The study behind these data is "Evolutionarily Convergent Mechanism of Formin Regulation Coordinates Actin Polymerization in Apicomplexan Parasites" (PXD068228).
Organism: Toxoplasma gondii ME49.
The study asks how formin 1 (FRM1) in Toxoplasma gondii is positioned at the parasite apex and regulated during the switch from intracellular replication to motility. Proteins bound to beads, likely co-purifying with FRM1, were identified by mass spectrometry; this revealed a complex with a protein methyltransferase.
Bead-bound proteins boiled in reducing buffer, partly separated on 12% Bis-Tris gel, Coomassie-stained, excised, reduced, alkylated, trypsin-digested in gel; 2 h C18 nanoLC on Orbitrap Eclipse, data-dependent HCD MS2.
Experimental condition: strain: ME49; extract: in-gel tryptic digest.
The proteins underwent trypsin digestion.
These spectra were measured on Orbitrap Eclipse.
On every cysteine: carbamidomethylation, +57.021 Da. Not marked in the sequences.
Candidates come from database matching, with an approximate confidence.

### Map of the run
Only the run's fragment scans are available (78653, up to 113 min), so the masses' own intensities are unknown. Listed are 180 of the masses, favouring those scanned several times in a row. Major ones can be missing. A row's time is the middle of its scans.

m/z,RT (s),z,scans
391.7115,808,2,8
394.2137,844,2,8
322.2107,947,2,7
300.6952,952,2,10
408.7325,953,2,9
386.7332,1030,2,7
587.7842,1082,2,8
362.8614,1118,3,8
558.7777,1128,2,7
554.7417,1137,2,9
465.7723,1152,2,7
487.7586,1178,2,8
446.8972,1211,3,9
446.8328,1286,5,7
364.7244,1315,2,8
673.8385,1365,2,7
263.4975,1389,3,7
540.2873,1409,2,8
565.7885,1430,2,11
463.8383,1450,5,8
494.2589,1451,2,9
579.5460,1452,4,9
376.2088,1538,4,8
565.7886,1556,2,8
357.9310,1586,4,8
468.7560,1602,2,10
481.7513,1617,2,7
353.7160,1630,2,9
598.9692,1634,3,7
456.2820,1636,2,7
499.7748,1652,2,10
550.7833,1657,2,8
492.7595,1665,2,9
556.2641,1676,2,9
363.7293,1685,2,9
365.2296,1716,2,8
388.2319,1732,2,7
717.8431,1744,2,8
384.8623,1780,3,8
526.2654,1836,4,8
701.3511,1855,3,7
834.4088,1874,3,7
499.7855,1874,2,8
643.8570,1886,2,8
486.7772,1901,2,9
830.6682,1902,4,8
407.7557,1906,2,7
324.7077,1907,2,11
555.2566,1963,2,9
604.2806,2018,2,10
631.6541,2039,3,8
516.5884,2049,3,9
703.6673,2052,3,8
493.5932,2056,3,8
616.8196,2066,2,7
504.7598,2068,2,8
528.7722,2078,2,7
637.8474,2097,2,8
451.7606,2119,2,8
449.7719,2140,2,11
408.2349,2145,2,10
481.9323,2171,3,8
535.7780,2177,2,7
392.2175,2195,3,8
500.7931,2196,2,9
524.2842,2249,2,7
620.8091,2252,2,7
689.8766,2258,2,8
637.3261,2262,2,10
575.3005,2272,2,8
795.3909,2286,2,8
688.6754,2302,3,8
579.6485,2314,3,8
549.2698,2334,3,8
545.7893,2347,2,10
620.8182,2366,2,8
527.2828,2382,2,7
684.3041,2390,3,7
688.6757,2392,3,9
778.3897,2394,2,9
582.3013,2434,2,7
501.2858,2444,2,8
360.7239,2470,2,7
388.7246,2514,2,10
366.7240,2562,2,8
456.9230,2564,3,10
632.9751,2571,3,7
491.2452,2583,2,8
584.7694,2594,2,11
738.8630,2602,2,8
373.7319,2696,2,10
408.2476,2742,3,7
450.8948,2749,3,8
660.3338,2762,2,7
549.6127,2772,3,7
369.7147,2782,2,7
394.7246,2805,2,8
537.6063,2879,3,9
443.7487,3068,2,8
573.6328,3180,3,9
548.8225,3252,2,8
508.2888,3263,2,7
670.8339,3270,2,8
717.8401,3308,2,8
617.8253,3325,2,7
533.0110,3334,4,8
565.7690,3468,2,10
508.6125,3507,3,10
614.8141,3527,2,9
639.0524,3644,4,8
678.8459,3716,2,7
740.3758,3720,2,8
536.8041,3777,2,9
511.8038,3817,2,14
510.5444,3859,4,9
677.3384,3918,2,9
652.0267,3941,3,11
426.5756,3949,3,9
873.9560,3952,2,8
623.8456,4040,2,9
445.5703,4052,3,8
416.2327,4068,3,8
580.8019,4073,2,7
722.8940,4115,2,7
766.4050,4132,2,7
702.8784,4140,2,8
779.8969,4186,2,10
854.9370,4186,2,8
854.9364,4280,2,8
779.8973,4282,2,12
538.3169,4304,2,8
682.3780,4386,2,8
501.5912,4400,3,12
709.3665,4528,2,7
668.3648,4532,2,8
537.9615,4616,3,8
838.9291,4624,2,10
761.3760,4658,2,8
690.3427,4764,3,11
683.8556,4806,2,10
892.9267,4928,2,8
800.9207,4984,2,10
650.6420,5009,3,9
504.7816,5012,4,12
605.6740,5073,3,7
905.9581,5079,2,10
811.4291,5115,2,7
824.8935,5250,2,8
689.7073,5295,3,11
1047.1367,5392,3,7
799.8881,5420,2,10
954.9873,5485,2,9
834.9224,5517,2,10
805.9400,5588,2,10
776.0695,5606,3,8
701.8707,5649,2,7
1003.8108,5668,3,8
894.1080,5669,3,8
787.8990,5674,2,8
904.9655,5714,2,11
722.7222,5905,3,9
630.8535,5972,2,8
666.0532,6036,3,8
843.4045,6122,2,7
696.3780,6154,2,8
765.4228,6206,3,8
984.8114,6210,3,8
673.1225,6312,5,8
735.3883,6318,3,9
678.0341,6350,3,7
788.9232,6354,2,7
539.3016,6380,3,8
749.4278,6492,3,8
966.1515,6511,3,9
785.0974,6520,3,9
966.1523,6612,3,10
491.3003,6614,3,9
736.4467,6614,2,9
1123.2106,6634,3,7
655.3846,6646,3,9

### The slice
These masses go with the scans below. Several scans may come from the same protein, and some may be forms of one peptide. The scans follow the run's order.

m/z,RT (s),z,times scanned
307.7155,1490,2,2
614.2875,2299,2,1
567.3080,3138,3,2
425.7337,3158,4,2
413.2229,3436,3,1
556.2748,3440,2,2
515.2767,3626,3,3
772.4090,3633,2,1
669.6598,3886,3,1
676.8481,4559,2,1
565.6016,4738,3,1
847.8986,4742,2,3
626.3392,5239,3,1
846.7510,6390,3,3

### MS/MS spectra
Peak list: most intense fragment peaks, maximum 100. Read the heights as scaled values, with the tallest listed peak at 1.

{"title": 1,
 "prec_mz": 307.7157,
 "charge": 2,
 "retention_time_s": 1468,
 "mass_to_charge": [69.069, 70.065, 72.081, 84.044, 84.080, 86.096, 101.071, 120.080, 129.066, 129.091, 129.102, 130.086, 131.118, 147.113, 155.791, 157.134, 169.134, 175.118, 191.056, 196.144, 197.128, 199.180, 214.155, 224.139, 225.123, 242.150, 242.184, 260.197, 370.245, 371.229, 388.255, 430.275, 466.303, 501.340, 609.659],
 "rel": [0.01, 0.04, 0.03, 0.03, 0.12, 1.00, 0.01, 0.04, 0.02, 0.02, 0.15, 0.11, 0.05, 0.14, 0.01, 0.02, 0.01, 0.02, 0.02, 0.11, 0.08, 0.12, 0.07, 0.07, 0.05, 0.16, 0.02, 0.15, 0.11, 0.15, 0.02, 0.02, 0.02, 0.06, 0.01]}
Suggested sequence: unidentified

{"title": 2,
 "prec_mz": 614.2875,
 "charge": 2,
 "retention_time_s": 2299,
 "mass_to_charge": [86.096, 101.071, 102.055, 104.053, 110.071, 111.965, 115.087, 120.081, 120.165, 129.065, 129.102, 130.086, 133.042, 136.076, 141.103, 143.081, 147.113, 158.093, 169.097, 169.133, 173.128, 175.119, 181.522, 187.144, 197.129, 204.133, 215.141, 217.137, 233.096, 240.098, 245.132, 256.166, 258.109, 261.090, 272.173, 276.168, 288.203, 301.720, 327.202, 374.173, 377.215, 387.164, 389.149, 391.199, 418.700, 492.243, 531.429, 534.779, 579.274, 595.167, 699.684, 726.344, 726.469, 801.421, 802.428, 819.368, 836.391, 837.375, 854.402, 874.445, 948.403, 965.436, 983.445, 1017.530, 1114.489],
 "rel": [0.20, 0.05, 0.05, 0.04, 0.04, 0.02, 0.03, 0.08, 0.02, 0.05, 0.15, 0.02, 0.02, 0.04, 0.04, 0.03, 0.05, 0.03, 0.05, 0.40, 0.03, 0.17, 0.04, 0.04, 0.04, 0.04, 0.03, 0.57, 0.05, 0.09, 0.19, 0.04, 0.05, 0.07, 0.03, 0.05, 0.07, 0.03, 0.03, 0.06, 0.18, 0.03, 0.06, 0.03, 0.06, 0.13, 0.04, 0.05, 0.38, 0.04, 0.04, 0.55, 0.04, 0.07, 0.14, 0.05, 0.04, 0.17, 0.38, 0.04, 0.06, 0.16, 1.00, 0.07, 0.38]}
Suggested sequence: IMEQFSDTTR (prob. 0.99)
Ions assigned: 86.10 -> imm. L/I; 101.07 -> imm. Q; 102.06 -> imm. E; 104.05 -> imm. M; 120.08 -> imm. F; 158.09 -> y1-NH3; 175.12 -> y1; 217.14 -> a2; 233.10 -> internal-ME-CO; 240.10 -> internal-EQ-H2O; 245.13 -> b2; 258.11 -> internal-EQ; 261.09 -> internal-ME; 276.17 -> y2; 374.17 -> b3; 377.22 -> y3; 389.15 -> internal-MEQ; 418.70 -> y7-H2O++; 492.24 -> y4; 579.27 -> y5; 726.34 -> y6; 836.39 -> y7-H2O; 837.38 -> y7-NH3; 854.40 -> y7; 965.44 -> y8-H2O; 983.45 -> y8; 1114.49 -> y9

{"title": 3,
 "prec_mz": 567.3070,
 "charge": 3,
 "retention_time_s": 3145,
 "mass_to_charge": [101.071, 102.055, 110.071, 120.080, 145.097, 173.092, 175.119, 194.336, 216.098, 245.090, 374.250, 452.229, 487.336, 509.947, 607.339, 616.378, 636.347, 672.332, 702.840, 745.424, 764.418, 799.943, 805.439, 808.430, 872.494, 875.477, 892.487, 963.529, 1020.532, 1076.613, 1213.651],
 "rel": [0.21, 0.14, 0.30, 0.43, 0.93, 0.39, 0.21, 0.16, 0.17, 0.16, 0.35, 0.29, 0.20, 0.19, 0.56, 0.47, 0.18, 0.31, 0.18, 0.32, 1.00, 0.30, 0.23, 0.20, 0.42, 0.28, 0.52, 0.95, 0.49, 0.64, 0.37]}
Suggested sequence: TATNVHLAFEEIAKR (prob. 0.99)
Ions assigned: 102.06 -> imm. E; 110.07 -> imm. H; 120.08 -> imm. F; 145.10 -> a2; 173.09 -> b2; 175.12 -> y1; 216.10 -> internal-TN; 374.25 -> y3; 452.23 -> internal-TNVH; 487.34 -> y4; 509.95 -> y13+++; 607.34 -> y10++; 616.38 -> y5; 745.42 -> y6; 764.42 -> y13++; 799.94 -> y14++; 808.43 -> b8; 892.49 -> y7; 963.53 -> y8; 1076.61 -> y9

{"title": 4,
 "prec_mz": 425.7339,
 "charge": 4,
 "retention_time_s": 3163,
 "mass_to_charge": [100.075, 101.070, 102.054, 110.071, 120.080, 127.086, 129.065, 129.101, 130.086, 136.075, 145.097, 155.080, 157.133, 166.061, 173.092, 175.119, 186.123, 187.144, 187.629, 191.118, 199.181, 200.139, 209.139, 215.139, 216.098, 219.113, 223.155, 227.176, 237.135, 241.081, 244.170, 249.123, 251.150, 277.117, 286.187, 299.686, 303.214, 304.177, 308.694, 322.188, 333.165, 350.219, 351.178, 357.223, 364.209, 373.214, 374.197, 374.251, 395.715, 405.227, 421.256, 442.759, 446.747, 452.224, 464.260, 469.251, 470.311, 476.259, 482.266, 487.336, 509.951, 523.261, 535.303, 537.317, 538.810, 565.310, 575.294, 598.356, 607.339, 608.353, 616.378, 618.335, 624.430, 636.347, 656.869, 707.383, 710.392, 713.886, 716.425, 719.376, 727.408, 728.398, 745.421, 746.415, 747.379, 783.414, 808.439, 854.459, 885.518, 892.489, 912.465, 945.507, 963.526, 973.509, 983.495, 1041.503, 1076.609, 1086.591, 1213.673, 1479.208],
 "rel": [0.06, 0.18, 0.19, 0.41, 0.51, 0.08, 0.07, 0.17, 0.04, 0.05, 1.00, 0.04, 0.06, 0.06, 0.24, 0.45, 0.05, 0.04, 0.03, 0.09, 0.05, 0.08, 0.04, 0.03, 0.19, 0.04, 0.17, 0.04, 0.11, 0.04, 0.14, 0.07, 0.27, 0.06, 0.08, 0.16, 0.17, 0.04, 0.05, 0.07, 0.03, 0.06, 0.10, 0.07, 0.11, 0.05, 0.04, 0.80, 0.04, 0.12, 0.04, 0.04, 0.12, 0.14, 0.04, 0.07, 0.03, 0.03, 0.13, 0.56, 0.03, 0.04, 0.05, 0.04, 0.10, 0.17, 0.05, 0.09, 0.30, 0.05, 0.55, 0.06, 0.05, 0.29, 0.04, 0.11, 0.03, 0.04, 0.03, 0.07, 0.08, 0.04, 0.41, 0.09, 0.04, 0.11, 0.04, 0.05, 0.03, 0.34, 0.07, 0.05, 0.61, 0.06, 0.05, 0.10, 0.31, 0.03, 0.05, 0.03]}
The same neutral mass as scan 3, at another charge and at about the same time. Shared peaks include scan 3's y4, y5, y6, y7, y8, y9, y10++ and y13+++.
Suggested sequence: TATNVHLAFEEIAKR (prob. 0.99)
Ions assigned: 102.05 -> imm. E; 110.07 -> imm. H; 120.08 -> imm. F; 145.10 -> a2; 155.08 -> b2-H2O; 173.09 -> b2; 175.12 -> y1; 187.63 -> y3++; 191.12 -> internal-AF-CO; 200.14 -> internal-AK; 209.14 -> internal-VH-CO; 216.10 -> internal-TN; 219.11 -> internal-AF; 223.16 -> internal-HL-CO; 237.14 -> internal-VH; 244.17 -> y4++; 249.12 -> internal-FE-CO; 251.15 -> internal-HL; 277.12 -> internal-FE; 286.19 -> y2-NH3; 299.69 -> y5-H2O++; 303.21 -> y2; 308.69 -> y5++; 322.19 -> internal-HLA; 350.22 -> internal-VHL; 351.18 -> internal-NVH; 357.22 -> y3-NH3; 364.21 -> y6-H2O++; 373.21 -> y6++; 374.25 -> y3; 395.72 -> b8-H2O++; 405.23 -> y10+++; 421.26 -> internal-VHLA; 446.75 -> y7++; 452.22 -> internal-TNVH; 464.26 -> internal-NVHL; 469.25 -> b9-H2O++; 470.31 -> y4-NH3; 476.26 -> y12+++; 482.27 -> y8++; 487.34 -> y4; 509.95 -> y13+++; 538.81 -> y9++; 607.34 -> y10++; 616.38 -> y5; 656.87 -> y11++; 713.89 -> y12++; 719.38 -> b7-H2O; 727.41 -> y6-H2O; 728.40 -> y6-NH3; 745.42 -> y6; 808.44 -> b8; 892.49 -> y7; 945.51 -> y8-H2O; 963.53 -> y8; 1076.61 -> y9; 1213.67 -> y10

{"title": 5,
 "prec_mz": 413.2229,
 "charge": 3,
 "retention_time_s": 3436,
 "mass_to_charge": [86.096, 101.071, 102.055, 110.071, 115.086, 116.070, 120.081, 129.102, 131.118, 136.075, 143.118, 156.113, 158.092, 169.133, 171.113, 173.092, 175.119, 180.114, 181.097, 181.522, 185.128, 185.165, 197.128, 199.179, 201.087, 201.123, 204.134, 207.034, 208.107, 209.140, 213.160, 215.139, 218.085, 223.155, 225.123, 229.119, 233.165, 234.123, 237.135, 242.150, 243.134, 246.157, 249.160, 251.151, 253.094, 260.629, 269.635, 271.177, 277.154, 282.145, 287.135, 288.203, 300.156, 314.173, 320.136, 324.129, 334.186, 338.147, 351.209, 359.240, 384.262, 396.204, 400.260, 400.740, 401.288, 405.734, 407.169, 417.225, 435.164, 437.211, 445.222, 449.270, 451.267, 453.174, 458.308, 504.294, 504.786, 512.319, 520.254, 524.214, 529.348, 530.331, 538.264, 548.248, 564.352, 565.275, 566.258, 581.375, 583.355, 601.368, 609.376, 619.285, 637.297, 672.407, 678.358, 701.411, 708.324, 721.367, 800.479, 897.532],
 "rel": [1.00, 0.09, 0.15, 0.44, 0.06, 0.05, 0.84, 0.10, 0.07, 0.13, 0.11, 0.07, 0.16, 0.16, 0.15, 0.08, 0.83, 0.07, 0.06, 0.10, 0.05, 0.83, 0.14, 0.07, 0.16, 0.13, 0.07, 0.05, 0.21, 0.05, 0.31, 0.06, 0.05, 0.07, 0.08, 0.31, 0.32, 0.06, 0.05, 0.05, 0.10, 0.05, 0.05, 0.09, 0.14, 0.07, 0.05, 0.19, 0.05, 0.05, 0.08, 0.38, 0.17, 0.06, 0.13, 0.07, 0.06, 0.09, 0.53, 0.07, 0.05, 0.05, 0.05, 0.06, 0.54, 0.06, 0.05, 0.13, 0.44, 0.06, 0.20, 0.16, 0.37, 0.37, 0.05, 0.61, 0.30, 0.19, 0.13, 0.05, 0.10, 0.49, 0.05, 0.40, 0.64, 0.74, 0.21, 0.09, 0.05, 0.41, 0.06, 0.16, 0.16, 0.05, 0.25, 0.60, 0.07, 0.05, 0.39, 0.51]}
Suggested sequence: EAHDIAAELLR (prob. 0.99)
Ions assigned: 86.10 -> imm. L/I; 102.06 -> a1; 110.07 -> imm. H; 158.09 -> y1-NH3; 173.09 -> a2; 175.12 -> y1; 201.09 -> b2; 218.09 -> b4-H2O++; 271.18 -> y2-NH3; 288.20 -> y2; 300.16 -> internal-DIA; 314.17 -> internal-AEL; 320.14 -> b3-H2O; 324.13 -> internal-AHD; 338.15 -> b3; 384.26 -> y3-NH3; 401.29 -> y3; 435.16 -> b4-H2O; 453.17 -> b4; 512.32 -> y4-H2O; 530.33 -> y4; 538.26 -> a5; 548.25 -> b5-H2O; 566.26 -> b5; 583.36 -> y5-H2O; 601.37 -> y5; 619.29 -> b6-H2O; 637.30 -> b6; 672.41 -> y6
Another precursor seems to contribute: VIQPVHLYLR, 3+, precursor 413.25. Ions: 213.16 -> b2; 451.27 -> y3; 564.35 -> y4; 701.41 -> y5; 800.48 -> y6; 897.53 -> y7

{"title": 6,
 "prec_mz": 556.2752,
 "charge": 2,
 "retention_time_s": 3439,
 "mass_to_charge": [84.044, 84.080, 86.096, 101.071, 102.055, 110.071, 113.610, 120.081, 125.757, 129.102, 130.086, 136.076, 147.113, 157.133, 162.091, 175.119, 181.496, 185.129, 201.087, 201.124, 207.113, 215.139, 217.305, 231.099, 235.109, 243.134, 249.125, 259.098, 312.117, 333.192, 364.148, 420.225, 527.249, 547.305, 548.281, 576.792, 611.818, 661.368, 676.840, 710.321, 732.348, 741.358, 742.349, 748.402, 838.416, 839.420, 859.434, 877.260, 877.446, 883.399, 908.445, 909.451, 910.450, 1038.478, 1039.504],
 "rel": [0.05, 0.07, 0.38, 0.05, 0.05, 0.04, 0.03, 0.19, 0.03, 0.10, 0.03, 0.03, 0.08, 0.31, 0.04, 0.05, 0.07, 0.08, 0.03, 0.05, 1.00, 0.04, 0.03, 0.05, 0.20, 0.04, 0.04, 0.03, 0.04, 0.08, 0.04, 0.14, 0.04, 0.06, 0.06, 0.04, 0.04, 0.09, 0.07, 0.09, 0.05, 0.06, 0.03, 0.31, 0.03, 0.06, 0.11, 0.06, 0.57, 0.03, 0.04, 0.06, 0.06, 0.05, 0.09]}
Suggested sequence: SFESLQSWK (prob. 0.99)
Ions assigned: 84.04 -> imm. E-H2O; 84.08 -> imm. K-NH3; 86.10 -> imm. L/I; 101.07 -> imm. Q; 102.06 -> imm. E; 120.08 -> imm. F; 129.10 -> y1-H2O; 130.09 -> y1-NH3; 147.11 -> y1; 201.12 -> internal-SL; 207.11 -> a2; 235.11 -> b2; 333.19 -> y2; 364.15 -> b3; 420.23 -> y3; 548.28 -> y4; 661.37 -> y5; 748.40 -> y6; 859.43 -> y7-H2O; 877.45 -> y7

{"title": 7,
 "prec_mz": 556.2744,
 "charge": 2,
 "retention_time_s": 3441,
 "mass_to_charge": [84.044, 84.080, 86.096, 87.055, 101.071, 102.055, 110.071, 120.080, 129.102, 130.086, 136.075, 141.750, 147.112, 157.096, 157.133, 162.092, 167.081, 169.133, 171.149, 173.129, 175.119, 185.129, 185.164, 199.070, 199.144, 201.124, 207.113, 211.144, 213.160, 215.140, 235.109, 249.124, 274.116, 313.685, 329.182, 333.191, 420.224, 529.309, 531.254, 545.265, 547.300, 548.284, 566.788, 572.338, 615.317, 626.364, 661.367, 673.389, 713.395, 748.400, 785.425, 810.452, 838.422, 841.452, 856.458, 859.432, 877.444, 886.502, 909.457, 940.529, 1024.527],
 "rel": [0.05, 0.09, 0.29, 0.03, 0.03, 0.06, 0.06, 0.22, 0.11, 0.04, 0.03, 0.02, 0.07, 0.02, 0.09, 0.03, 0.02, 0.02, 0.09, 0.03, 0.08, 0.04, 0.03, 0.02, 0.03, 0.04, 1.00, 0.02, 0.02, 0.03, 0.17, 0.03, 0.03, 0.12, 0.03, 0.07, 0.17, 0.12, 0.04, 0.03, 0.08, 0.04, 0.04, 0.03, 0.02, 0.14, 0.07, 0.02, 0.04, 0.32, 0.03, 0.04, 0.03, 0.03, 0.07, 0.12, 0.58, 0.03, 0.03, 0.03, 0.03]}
The same precursor as scan 6 and at about the same time. Recurring here: that scan's b2, y1, y2, y3, y4, y5, y6 and y7.
Suggested sequence: SFESLQSWK (prob. 0.99)
Ions assigned: 84.04 -> imm. E-H2O; 84.08 -> imm. K-NH3; 86.10 -> imm. L/I; 101.07 -> imm. Q; 102.06 -> imm. E; 120.08 -> imm. F; 129.10 -> y1-H2O; 130.09 -> y1-NH3; 147.11 -> y1; 173.13 -> internal-SL-CO; 201.12 -> internal-SL; 207.11 -> a2; 235.11 -> b2; 329.18 -> internal-SLQ; 333.19 -> y2; 420.22 -> y3; 531.25 -> y4-NH3; 548.28 -> y4; 661.37 -> y5; 748.40 -> y6; 859.43 -> y7-H2O; 877.44 -> y7

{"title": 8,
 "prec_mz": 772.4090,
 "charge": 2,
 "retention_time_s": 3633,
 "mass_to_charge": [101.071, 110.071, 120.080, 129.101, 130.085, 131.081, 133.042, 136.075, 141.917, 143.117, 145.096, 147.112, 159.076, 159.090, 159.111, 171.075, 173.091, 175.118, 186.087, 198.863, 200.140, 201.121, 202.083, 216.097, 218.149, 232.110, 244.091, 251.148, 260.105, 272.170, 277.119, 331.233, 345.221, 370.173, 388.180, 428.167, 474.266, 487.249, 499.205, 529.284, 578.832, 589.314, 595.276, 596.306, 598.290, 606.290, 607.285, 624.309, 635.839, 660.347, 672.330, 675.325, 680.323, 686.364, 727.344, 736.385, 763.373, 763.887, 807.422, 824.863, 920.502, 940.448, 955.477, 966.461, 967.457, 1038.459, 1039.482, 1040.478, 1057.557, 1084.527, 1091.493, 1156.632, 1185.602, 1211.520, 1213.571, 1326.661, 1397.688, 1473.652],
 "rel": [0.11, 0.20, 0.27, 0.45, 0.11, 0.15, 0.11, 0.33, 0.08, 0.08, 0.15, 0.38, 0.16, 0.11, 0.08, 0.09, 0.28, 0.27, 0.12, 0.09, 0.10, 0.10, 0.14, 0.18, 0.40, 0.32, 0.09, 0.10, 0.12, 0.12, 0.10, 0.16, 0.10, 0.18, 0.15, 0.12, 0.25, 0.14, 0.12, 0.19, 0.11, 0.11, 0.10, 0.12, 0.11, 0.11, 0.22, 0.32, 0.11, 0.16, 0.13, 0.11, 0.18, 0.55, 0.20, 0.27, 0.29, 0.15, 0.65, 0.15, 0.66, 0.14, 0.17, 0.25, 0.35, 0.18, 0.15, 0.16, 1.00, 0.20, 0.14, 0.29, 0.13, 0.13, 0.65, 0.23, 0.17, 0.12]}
Compared with scan 3, the neutral mass is about 156.10 Da lighter. Shared peaks include that scan's b2. Shifted by that mass: that scan's y3 to 218.15 (y2 here), y4 to 331.23 (y3 here), y6 to 589.31 (y5 here), y7 to 736.39 (y6 here), y8 to 807.42 (y7 here).
Suggested sequence: TATNVHLAFEEIAK (prob. 0.99)
Ions assigned: 110.07 -> imm. H; 120.08 -> imm. F; 129.10 -> y1-H2O; 130.09 -> y1-NH3; 145.10 -> a2; 147.11 -> y1; 173.09 -> b2; 200.14 -> y2-H2O; 201.12 -> y2-NH3; 216.10 -> internal-TN; 218.15 -> y2; 251.15 -> internal-HL; 277.12 -> internal-FE; 331.23 -> y3; 370.17 -> b4-H2O; 388.18 -> b4; 487.25 -> b5; 529.28 -> y9++; 589.31 -> y5; 598.29 -> b11-H2O++; 606.29 -> b6-H2O; 607.29 -> b11++; 624.31 -> b6; 635.84 -> y11++; 686.36 -> y12++; 736.39 -> y6; 763.89 -> prec-NH3++; 807.42 -> y7; 920.50 -> y8; 1057.56 -> y9; 1084.53 -> b10; 1156.63 -> y10; 1213.57 -> b11; 1326.66 -> b12; 1397.69 -> b13

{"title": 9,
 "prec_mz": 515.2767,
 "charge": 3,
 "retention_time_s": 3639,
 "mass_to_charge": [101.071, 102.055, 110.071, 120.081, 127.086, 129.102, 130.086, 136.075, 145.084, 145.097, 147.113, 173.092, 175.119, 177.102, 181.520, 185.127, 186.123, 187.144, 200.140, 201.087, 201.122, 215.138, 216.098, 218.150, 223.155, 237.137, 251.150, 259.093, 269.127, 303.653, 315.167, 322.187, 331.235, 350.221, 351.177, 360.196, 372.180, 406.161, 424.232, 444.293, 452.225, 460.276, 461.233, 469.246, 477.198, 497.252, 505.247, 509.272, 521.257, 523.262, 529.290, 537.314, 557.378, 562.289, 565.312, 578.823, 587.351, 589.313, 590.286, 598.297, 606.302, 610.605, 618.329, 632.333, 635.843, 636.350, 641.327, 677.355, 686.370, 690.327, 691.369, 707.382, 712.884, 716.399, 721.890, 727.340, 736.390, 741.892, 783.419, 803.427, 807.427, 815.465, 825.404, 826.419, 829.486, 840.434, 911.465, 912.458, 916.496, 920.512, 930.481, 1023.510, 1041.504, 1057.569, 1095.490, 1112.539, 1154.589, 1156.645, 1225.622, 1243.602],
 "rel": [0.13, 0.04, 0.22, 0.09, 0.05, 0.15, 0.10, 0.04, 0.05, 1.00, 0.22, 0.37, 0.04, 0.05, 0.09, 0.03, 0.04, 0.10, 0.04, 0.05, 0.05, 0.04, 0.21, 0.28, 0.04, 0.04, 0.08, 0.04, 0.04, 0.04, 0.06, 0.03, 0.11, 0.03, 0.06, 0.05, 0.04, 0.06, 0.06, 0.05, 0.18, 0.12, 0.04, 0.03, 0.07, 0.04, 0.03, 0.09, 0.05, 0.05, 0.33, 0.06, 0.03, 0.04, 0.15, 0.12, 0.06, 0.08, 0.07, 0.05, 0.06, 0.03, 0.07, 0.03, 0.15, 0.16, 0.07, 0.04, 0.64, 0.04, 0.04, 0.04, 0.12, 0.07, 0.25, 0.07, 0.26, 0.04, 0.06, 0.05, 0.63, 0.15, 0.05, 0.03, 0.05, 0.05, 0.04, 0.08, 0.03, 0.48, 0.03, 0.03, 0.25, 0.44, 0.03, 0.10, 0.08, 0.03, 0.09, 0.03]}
Same neutral mass as scan 8, in a different charge state and at about the same time. The peaks in common include that scan's y6, y7, y8, y9, y9++, y10, y11++ and y12++.
Suggested sequence: TATNVHLAFEEIAK (prob. 0.99)
Ions assigned: 102.06 -> imm. E; 110.07 -> imm. H; 120.08 -> imm. F; 129.10 -> y1-H2O; 130.09 -> y1-NH3; 145.10 -> a2; 147.11 -> y1; 173.09 -> b2; 185.13 -> internal-LA; 200.14 -> y2-H2O; 201.12 -> y2-NH3; 216.10 -> internal-TN; 218.15 -> y2; 223.16 -> internal-HL-CO; 237.14 -> internal-VH; 251.15 -> internal-HL; 259.09 -> internal-EE; 303.65 -> b6-H2O++; 315.17 -> internal-TNV; 322.19 -> internal-HLA; 331.24 -> y3; 350.22 -> internal-VHL; 351.18 -> internal-NVH; 360.20 -> b7-H2O++; 372.18 -> internal-EEI; 406.16 -> internal-FEE; 424.23 -> y11+++; 452.23 -> internal-TNVH; 460.28 -> y4; 469.25 -> b5-H2O; 477.20 -> internal-AFEE; 509.27 -> prec-H2O+++; 529.29 -> y9++; 578.82 -> y10++; 589.31 -> y5; 598.30 -> b11-H2O++; 606.30 -> b6-H2O; 635.84 -> y11++; 636.35 -> y11++ isotope; 677.36 -> y12-H2O++; 686.37 -> y12++; 712.88 -> y13-H2O++; 721.89 -> y13++; 736.39 -> y6; 807.43 -> y7; 920.51 -> y8; 1057.57 -> y9; 1156.65 -> y10

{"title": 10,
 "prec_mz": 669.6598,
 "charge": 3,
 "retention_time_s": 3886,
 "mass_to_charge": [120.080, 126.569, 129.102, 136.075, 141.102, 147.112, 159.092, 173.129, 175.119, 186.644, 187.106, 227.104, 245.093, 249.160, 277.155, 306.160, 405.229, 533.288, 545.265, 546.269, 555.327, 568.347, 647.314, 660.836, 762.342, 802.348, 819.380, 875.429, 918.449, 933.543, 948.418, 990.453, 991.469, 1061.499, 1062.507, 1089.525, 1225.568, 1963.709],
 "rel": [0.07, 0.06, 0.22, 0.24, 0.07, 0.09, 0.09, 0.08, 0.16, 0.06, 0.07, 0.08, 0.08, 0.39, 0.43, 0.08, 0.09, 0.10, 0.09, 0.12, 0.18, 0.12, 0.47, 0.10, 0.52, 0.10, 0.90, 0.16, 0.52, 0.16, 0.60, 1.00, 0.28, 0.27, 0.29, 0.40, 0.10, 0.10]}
Suggested sequence: YRPETLDDVVGNDQVMR (prob. 0.99)
Ions assigned: 136.08 -> imm. Y; 175.12 -> y1; 227.10 -> internal-PE; 306.16 -> y2; 405.23 -> y3; 533.29 -> y4; 545.27 -> b9++; 546.27 -> b4; 647.31 -> b5; 802.35 -> y7-NH3; 819.38 -> y7; 875.43 -> b7; 918.45 -> y8; 990.45 -> b8; 1089.53 -> b9

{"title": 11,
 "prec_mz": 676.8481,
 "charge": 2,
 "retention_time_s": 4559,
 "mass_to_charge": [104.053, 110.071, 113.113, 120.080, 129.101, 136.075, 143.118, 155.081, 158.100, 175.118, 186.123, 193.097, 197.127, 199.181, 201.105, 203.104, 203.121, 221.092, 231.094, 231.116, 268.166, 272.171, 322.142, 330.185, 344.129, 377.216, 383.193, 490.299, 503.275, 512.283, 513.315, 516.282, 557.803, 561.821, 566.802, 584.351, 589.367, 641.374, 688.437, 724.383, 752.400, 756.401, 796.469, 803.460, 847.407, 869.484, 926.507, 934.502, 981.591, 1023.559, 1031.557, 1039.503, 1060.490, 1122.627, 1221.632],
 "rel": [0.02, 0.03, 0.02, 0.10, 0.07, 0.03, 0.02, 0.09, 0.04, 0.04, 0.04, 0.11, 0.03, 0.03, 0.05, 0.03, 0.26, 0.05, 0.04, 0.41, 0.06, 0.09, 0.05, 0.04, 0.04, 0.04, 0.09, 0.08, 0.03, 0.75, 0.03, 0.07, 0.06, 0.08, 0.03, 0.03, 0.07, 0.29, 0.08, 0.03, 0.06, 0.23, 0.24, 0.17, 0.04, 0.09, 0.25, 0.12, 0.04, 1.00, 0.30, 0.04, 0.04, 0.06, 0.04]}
Suggested sequence: GYTPMDVVLTTR (prob. 0.99)
Ions assigned: 104.05 -> imm. M; 136.08 -> imm. Y; 175.12 -> y1; 193.10 -> a2; 221.09 -> b2; 322.14 -> b3; 344.13 -> internal-PMD; 377.22 -> y3; 490.30 -> y4; 516.28 -> y9++; 557.80 -> y10-H2O++; 566.80 -> y10++; 589.37 -> y5; 688.44 -> y6; 803.46 -> y7; 934.50 -> y8; 1031.56 -> y9

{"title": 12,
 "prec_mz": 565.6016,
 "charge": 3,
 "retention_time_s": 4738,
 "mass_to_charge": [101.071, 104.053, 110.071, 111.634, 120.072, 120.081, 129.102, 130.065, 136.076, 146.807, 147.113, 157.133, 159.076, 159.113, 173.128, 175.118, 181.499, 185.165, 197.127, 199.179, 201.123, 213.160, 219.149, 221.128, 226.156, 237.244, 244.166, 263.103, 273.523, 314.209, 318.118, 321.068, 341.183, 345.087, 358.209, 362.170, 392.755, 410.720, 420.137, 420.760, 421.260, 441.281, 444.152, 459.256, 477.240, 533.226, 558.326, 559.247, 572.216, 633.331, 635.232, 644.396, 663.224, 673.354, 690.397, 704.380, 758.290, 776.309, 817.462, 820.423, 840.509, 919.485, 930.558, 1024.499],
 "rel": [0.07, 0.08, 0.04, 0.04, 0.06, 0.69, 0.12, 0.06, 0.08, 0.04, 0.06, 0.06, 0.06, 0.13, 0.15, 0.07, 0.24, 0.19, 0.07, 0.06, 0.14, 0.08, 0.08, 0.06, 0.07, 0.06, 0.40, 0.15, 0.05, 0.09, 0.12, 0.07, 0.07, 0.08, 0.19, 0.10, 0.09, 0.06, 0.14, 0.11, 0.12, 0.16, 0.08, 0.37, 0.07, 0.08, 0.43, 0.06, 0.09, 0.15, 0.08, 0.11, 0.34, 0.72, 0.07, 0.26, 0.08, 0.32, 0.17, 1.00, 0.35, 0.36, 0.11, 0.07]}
Suggested sequence: GADCCVLVFDVTNPK (prob. 0.99)
Ions assigned: 101.07 -> a2; 120.08 -> imm. F; 129.10 -> y1-H2O; 147.11 -> y1; 173.13 -> internal-VT-CO; 185.17 -> internal-VL-CO; 201.12 -> internal-VT; 213.16 -> internal-VL; 221.13 -> y4-H2O++; 226.16 -> y2-H2O; 244.17 -> y2; 263.10 -> internal-FD; 321.07 -> internal-CC; 341.18 -> y3-NH3; 358.21 -> y3; 362.17 -> internal-VFD; 420.14 -> internal-CCV; 459.26 -> y4; 533.23 -> internal-CCVL; 558.33 -> y5; 635.23 -> a6; 663.22 -> b6; 673.35 -> y6; 776.31 -> b7; 820.42 -> y7; 919.49 -> y8

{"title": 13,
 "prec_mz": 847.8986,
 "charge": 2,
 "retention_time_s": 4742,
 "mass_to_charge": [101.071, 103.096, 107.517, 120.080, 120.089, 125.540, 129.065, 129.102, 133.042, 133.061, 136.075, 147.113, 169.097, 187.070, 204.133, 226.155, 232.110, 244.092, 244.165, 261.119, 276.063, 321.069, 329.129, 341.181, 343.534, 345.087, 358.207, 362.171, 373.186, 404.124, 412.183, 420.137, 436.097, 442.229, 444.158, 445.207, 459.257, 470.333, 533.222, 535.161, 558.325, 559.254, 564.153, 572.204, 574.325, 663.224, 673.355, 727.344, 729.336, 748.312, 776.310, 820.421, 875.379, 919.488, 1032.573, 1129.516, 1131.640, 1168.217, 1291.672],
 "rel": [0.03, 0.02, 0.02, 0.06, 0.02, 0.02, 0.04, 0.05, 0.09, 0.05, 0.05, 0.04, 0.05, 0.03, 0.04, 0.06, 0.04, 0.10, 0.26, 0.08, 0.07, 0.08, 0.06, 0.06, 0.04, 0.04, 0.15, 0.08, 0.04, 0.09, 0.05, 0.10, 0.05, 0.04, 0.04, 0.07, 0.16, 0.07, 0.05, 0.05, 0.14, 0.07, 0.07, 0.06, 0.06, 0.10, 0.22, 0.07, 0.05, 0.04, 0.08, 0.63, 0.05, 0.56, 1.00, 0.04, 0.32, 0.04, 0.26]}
The same neutral mass as scan 12, at another charge and at about the same time. Recurring here: that scan's y1, y2, y3, y4, y5, y6, y7 and y8.
Suggested sequence: GADCCVLVFDVTNPK (prob. 0.99)
Ions assigned: 101.07 -> a2; 120.08 -> imm. F; 129.07 -> b2; 129.10 -> y1-H2O; 133.04 -> imm. C(cam); 147.11 -> y1; 187.07 -> internal-AD; 226.16 -> y2-H2O; 244.09 -> b3; 244.17 -> y2; 276.06 -> internal-DC; 321.07 -> internal-CC; 341.18 -> y3-NH3; 358.21 -> y3; 362.17 -> internal-VFD; 404.12 -> b4; 420.14 -> internal-CCV; 436.10 -> internal-DCC; 442.23 -> y4-NH3; 459.26 -> y4; 533.22 -> internal-CCVL; 535.16 -> internal-DCCV; 558.33 -> y5; 564.15 -> b5; 663.22 -> b6; 673.36 -> y6; 748.31 -> a7; 776.31 -> b7; 820.42 -> y7; 875.38 -> b8; 919.49 -> y8; 1032.57 -> y9; 1131.64 -> y10; 1291.67 -> y11

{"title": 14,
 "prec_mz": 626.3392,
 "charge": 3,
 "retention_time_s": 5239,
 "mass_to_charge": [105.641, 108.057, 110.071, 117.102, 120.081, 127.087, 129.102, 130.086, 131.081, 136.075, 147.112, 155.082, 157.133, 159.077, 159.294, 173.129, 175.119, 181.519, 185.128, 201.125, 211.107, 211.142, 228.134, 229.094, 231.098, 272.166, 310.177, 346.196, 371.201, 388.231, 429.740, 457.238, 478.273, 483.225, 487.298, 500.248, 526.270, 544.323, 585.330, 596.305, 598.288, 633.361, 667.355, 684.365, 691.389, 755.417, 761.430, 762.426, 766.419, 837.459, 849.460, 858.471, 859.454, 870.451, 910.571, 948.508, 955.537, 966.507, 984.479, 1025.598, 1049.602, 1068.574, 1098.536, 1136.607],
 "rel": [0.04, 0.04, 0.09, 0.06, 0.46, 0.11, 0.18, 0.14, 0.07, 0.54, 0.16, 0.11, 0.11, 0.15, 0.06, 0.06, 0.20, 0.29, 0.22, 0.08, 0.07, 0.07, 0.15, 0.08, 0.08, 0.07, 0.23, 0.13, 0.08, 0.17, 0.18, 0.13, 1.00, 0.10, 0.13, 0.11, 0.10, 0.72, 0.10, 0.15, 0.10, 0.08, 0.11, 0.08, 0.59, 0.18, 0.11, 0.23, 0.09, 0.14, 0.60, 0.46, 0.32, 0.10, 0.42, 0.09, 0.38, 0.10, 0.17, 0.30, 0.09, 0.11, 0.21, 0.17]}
Suggested sequence: SALNNLQSTVSAFGVVNR (prob. 0.90)
Ions assigned: 120.08 -> imm. F; 131.08 -> a2; 159.08 -> b2; 175.12 -> y1; 272.17 -> b3; 346.20 -> y6++; 371.20 -> y3-NH3; 388.23 -> y3; 483.23 -> b5-NH3; 487.30 -> y4; 500.25 -> b5; 544.32 -> y5; 596.31 -> b6-NH3; 691.39 -> y6; 762.43 -> y7; 849.46 -> y8; 1098.54 -> b11-NH3; 1136.61 -> y11

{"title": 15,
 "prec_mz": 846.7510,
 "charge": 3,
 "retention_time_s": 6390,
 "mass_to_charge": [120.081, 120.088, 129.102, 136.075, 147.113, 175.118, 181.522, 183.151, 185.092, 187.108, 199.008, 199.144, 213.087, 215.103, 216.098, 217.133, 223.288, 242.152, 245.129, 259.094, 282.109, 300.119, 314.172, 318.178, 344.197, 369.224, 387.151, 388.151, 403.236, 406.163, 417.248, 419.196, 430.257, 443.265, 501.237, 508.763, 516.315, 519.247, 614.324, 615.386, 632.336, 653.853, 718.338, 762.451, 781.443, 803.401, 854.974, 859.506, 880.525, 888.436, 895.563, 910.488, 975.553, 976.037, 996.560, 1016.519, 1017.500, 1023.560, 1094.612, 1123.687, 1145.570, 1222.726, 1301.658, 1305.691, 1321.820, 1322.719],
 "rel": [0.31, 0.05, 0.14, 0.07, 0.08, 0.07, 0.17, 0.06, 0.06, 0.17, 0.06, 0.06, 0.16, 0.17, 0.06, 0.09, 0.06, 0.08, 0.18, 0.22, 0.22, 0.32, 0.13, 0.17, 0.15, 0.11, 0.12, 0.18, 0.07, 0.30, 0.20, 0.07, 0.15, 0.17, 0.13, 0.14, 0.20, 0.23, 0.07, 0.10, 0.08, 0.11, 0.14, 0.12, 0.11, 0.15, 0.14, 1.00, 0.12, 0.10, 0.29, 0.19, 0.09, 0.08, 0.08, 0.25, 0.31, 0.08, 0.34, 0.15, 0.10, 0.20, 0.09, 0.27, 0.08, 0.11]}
Suggested sequence: EEFLIQSSPSDPDSFPFVVVGNK (prob. 0.99)
Ions assigned: 120.08 -> imm. F; 129.10 -> y1-H2O; 147.11 -> y1; 259.09 -> b2; 282.11 -> internal-PSD-H2O; 300.12 -> internal-PSD; 318.18 -> y3; 344.20 -> internal-PFV; 387.15 -> internal-SPSD; 388.15 -> b3-H2O; 406.16 -> b3; 417.25 -> y4; 430.26 -> y8++; 443.27 -> internal-PFVV; 501.24 -> b4-H2O; 516.32 -> y5; 519.25 -> b4; 614.32 -> b5-H2O; 615.39 -> y6; 632.34 -> b5; 762.45 -> y7; 859.51 -> y8; 1305.69 -> y12

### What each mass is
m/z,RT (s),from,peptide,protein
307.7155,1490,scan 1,not assigned,-
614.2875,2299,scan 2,IMEQFSDTTR,"Replication factor C subunit 4, putative (A0A125YWJ7)"
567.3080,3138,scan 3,TATNVHLAFEEIAKR,RAB7
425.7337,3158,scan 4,TATNVHLAFEEIAKR,RAB7
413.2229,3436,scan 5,EAHDIAAELLR,"Replication factor C subunit 4, putative (A0A125YWJ7)"
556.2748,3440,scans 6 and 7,SFESLQSWK,RAB7
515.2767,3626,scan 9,TATNVHLAFEEIAK,RAB7
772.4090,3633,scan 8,TATNVHLAFEEIAK,RAB7
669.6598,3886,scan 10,YRPETLDDVVGNDQVMR,"Replication factor C subunit 4, putative (A0A125YWJ7)"
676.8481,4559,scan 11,GYTPMDVVLTTR,"Replication factor C subunit 4, putative (A0A125YWJ7)"
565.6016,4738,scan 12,GADCCVLVFDVTNPK,RAB7
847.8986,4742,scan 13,GADCCVLVFDVTNPK,RAB7
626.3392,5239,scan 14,SALNNLQSTVSAFGVVNR,"Replication factor C subunit 4, putative (A0A125YWJ7)"
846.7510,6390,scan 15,EEFLIQSSPSDPDSFPFVVVGNK,RAB7

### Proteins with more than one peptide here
- Scans 2, 5, 10, 11 and 14: 5 peptides of Replication factor C subunit 4, putative (TGME49_210960, A0A125YWJ7). These scans cover residues 38-54, 153-162, 227-244, 273-283 and 285-296 of its 351 residues.
- Scans 3, 4, 6, 7, 8, 9, 12, 13 and 15: 5 peptides of GTPase RAB7 (RAB7, A0A125YNJ9). These scans cover residues 302-348 and 382-396 of its 432 residues.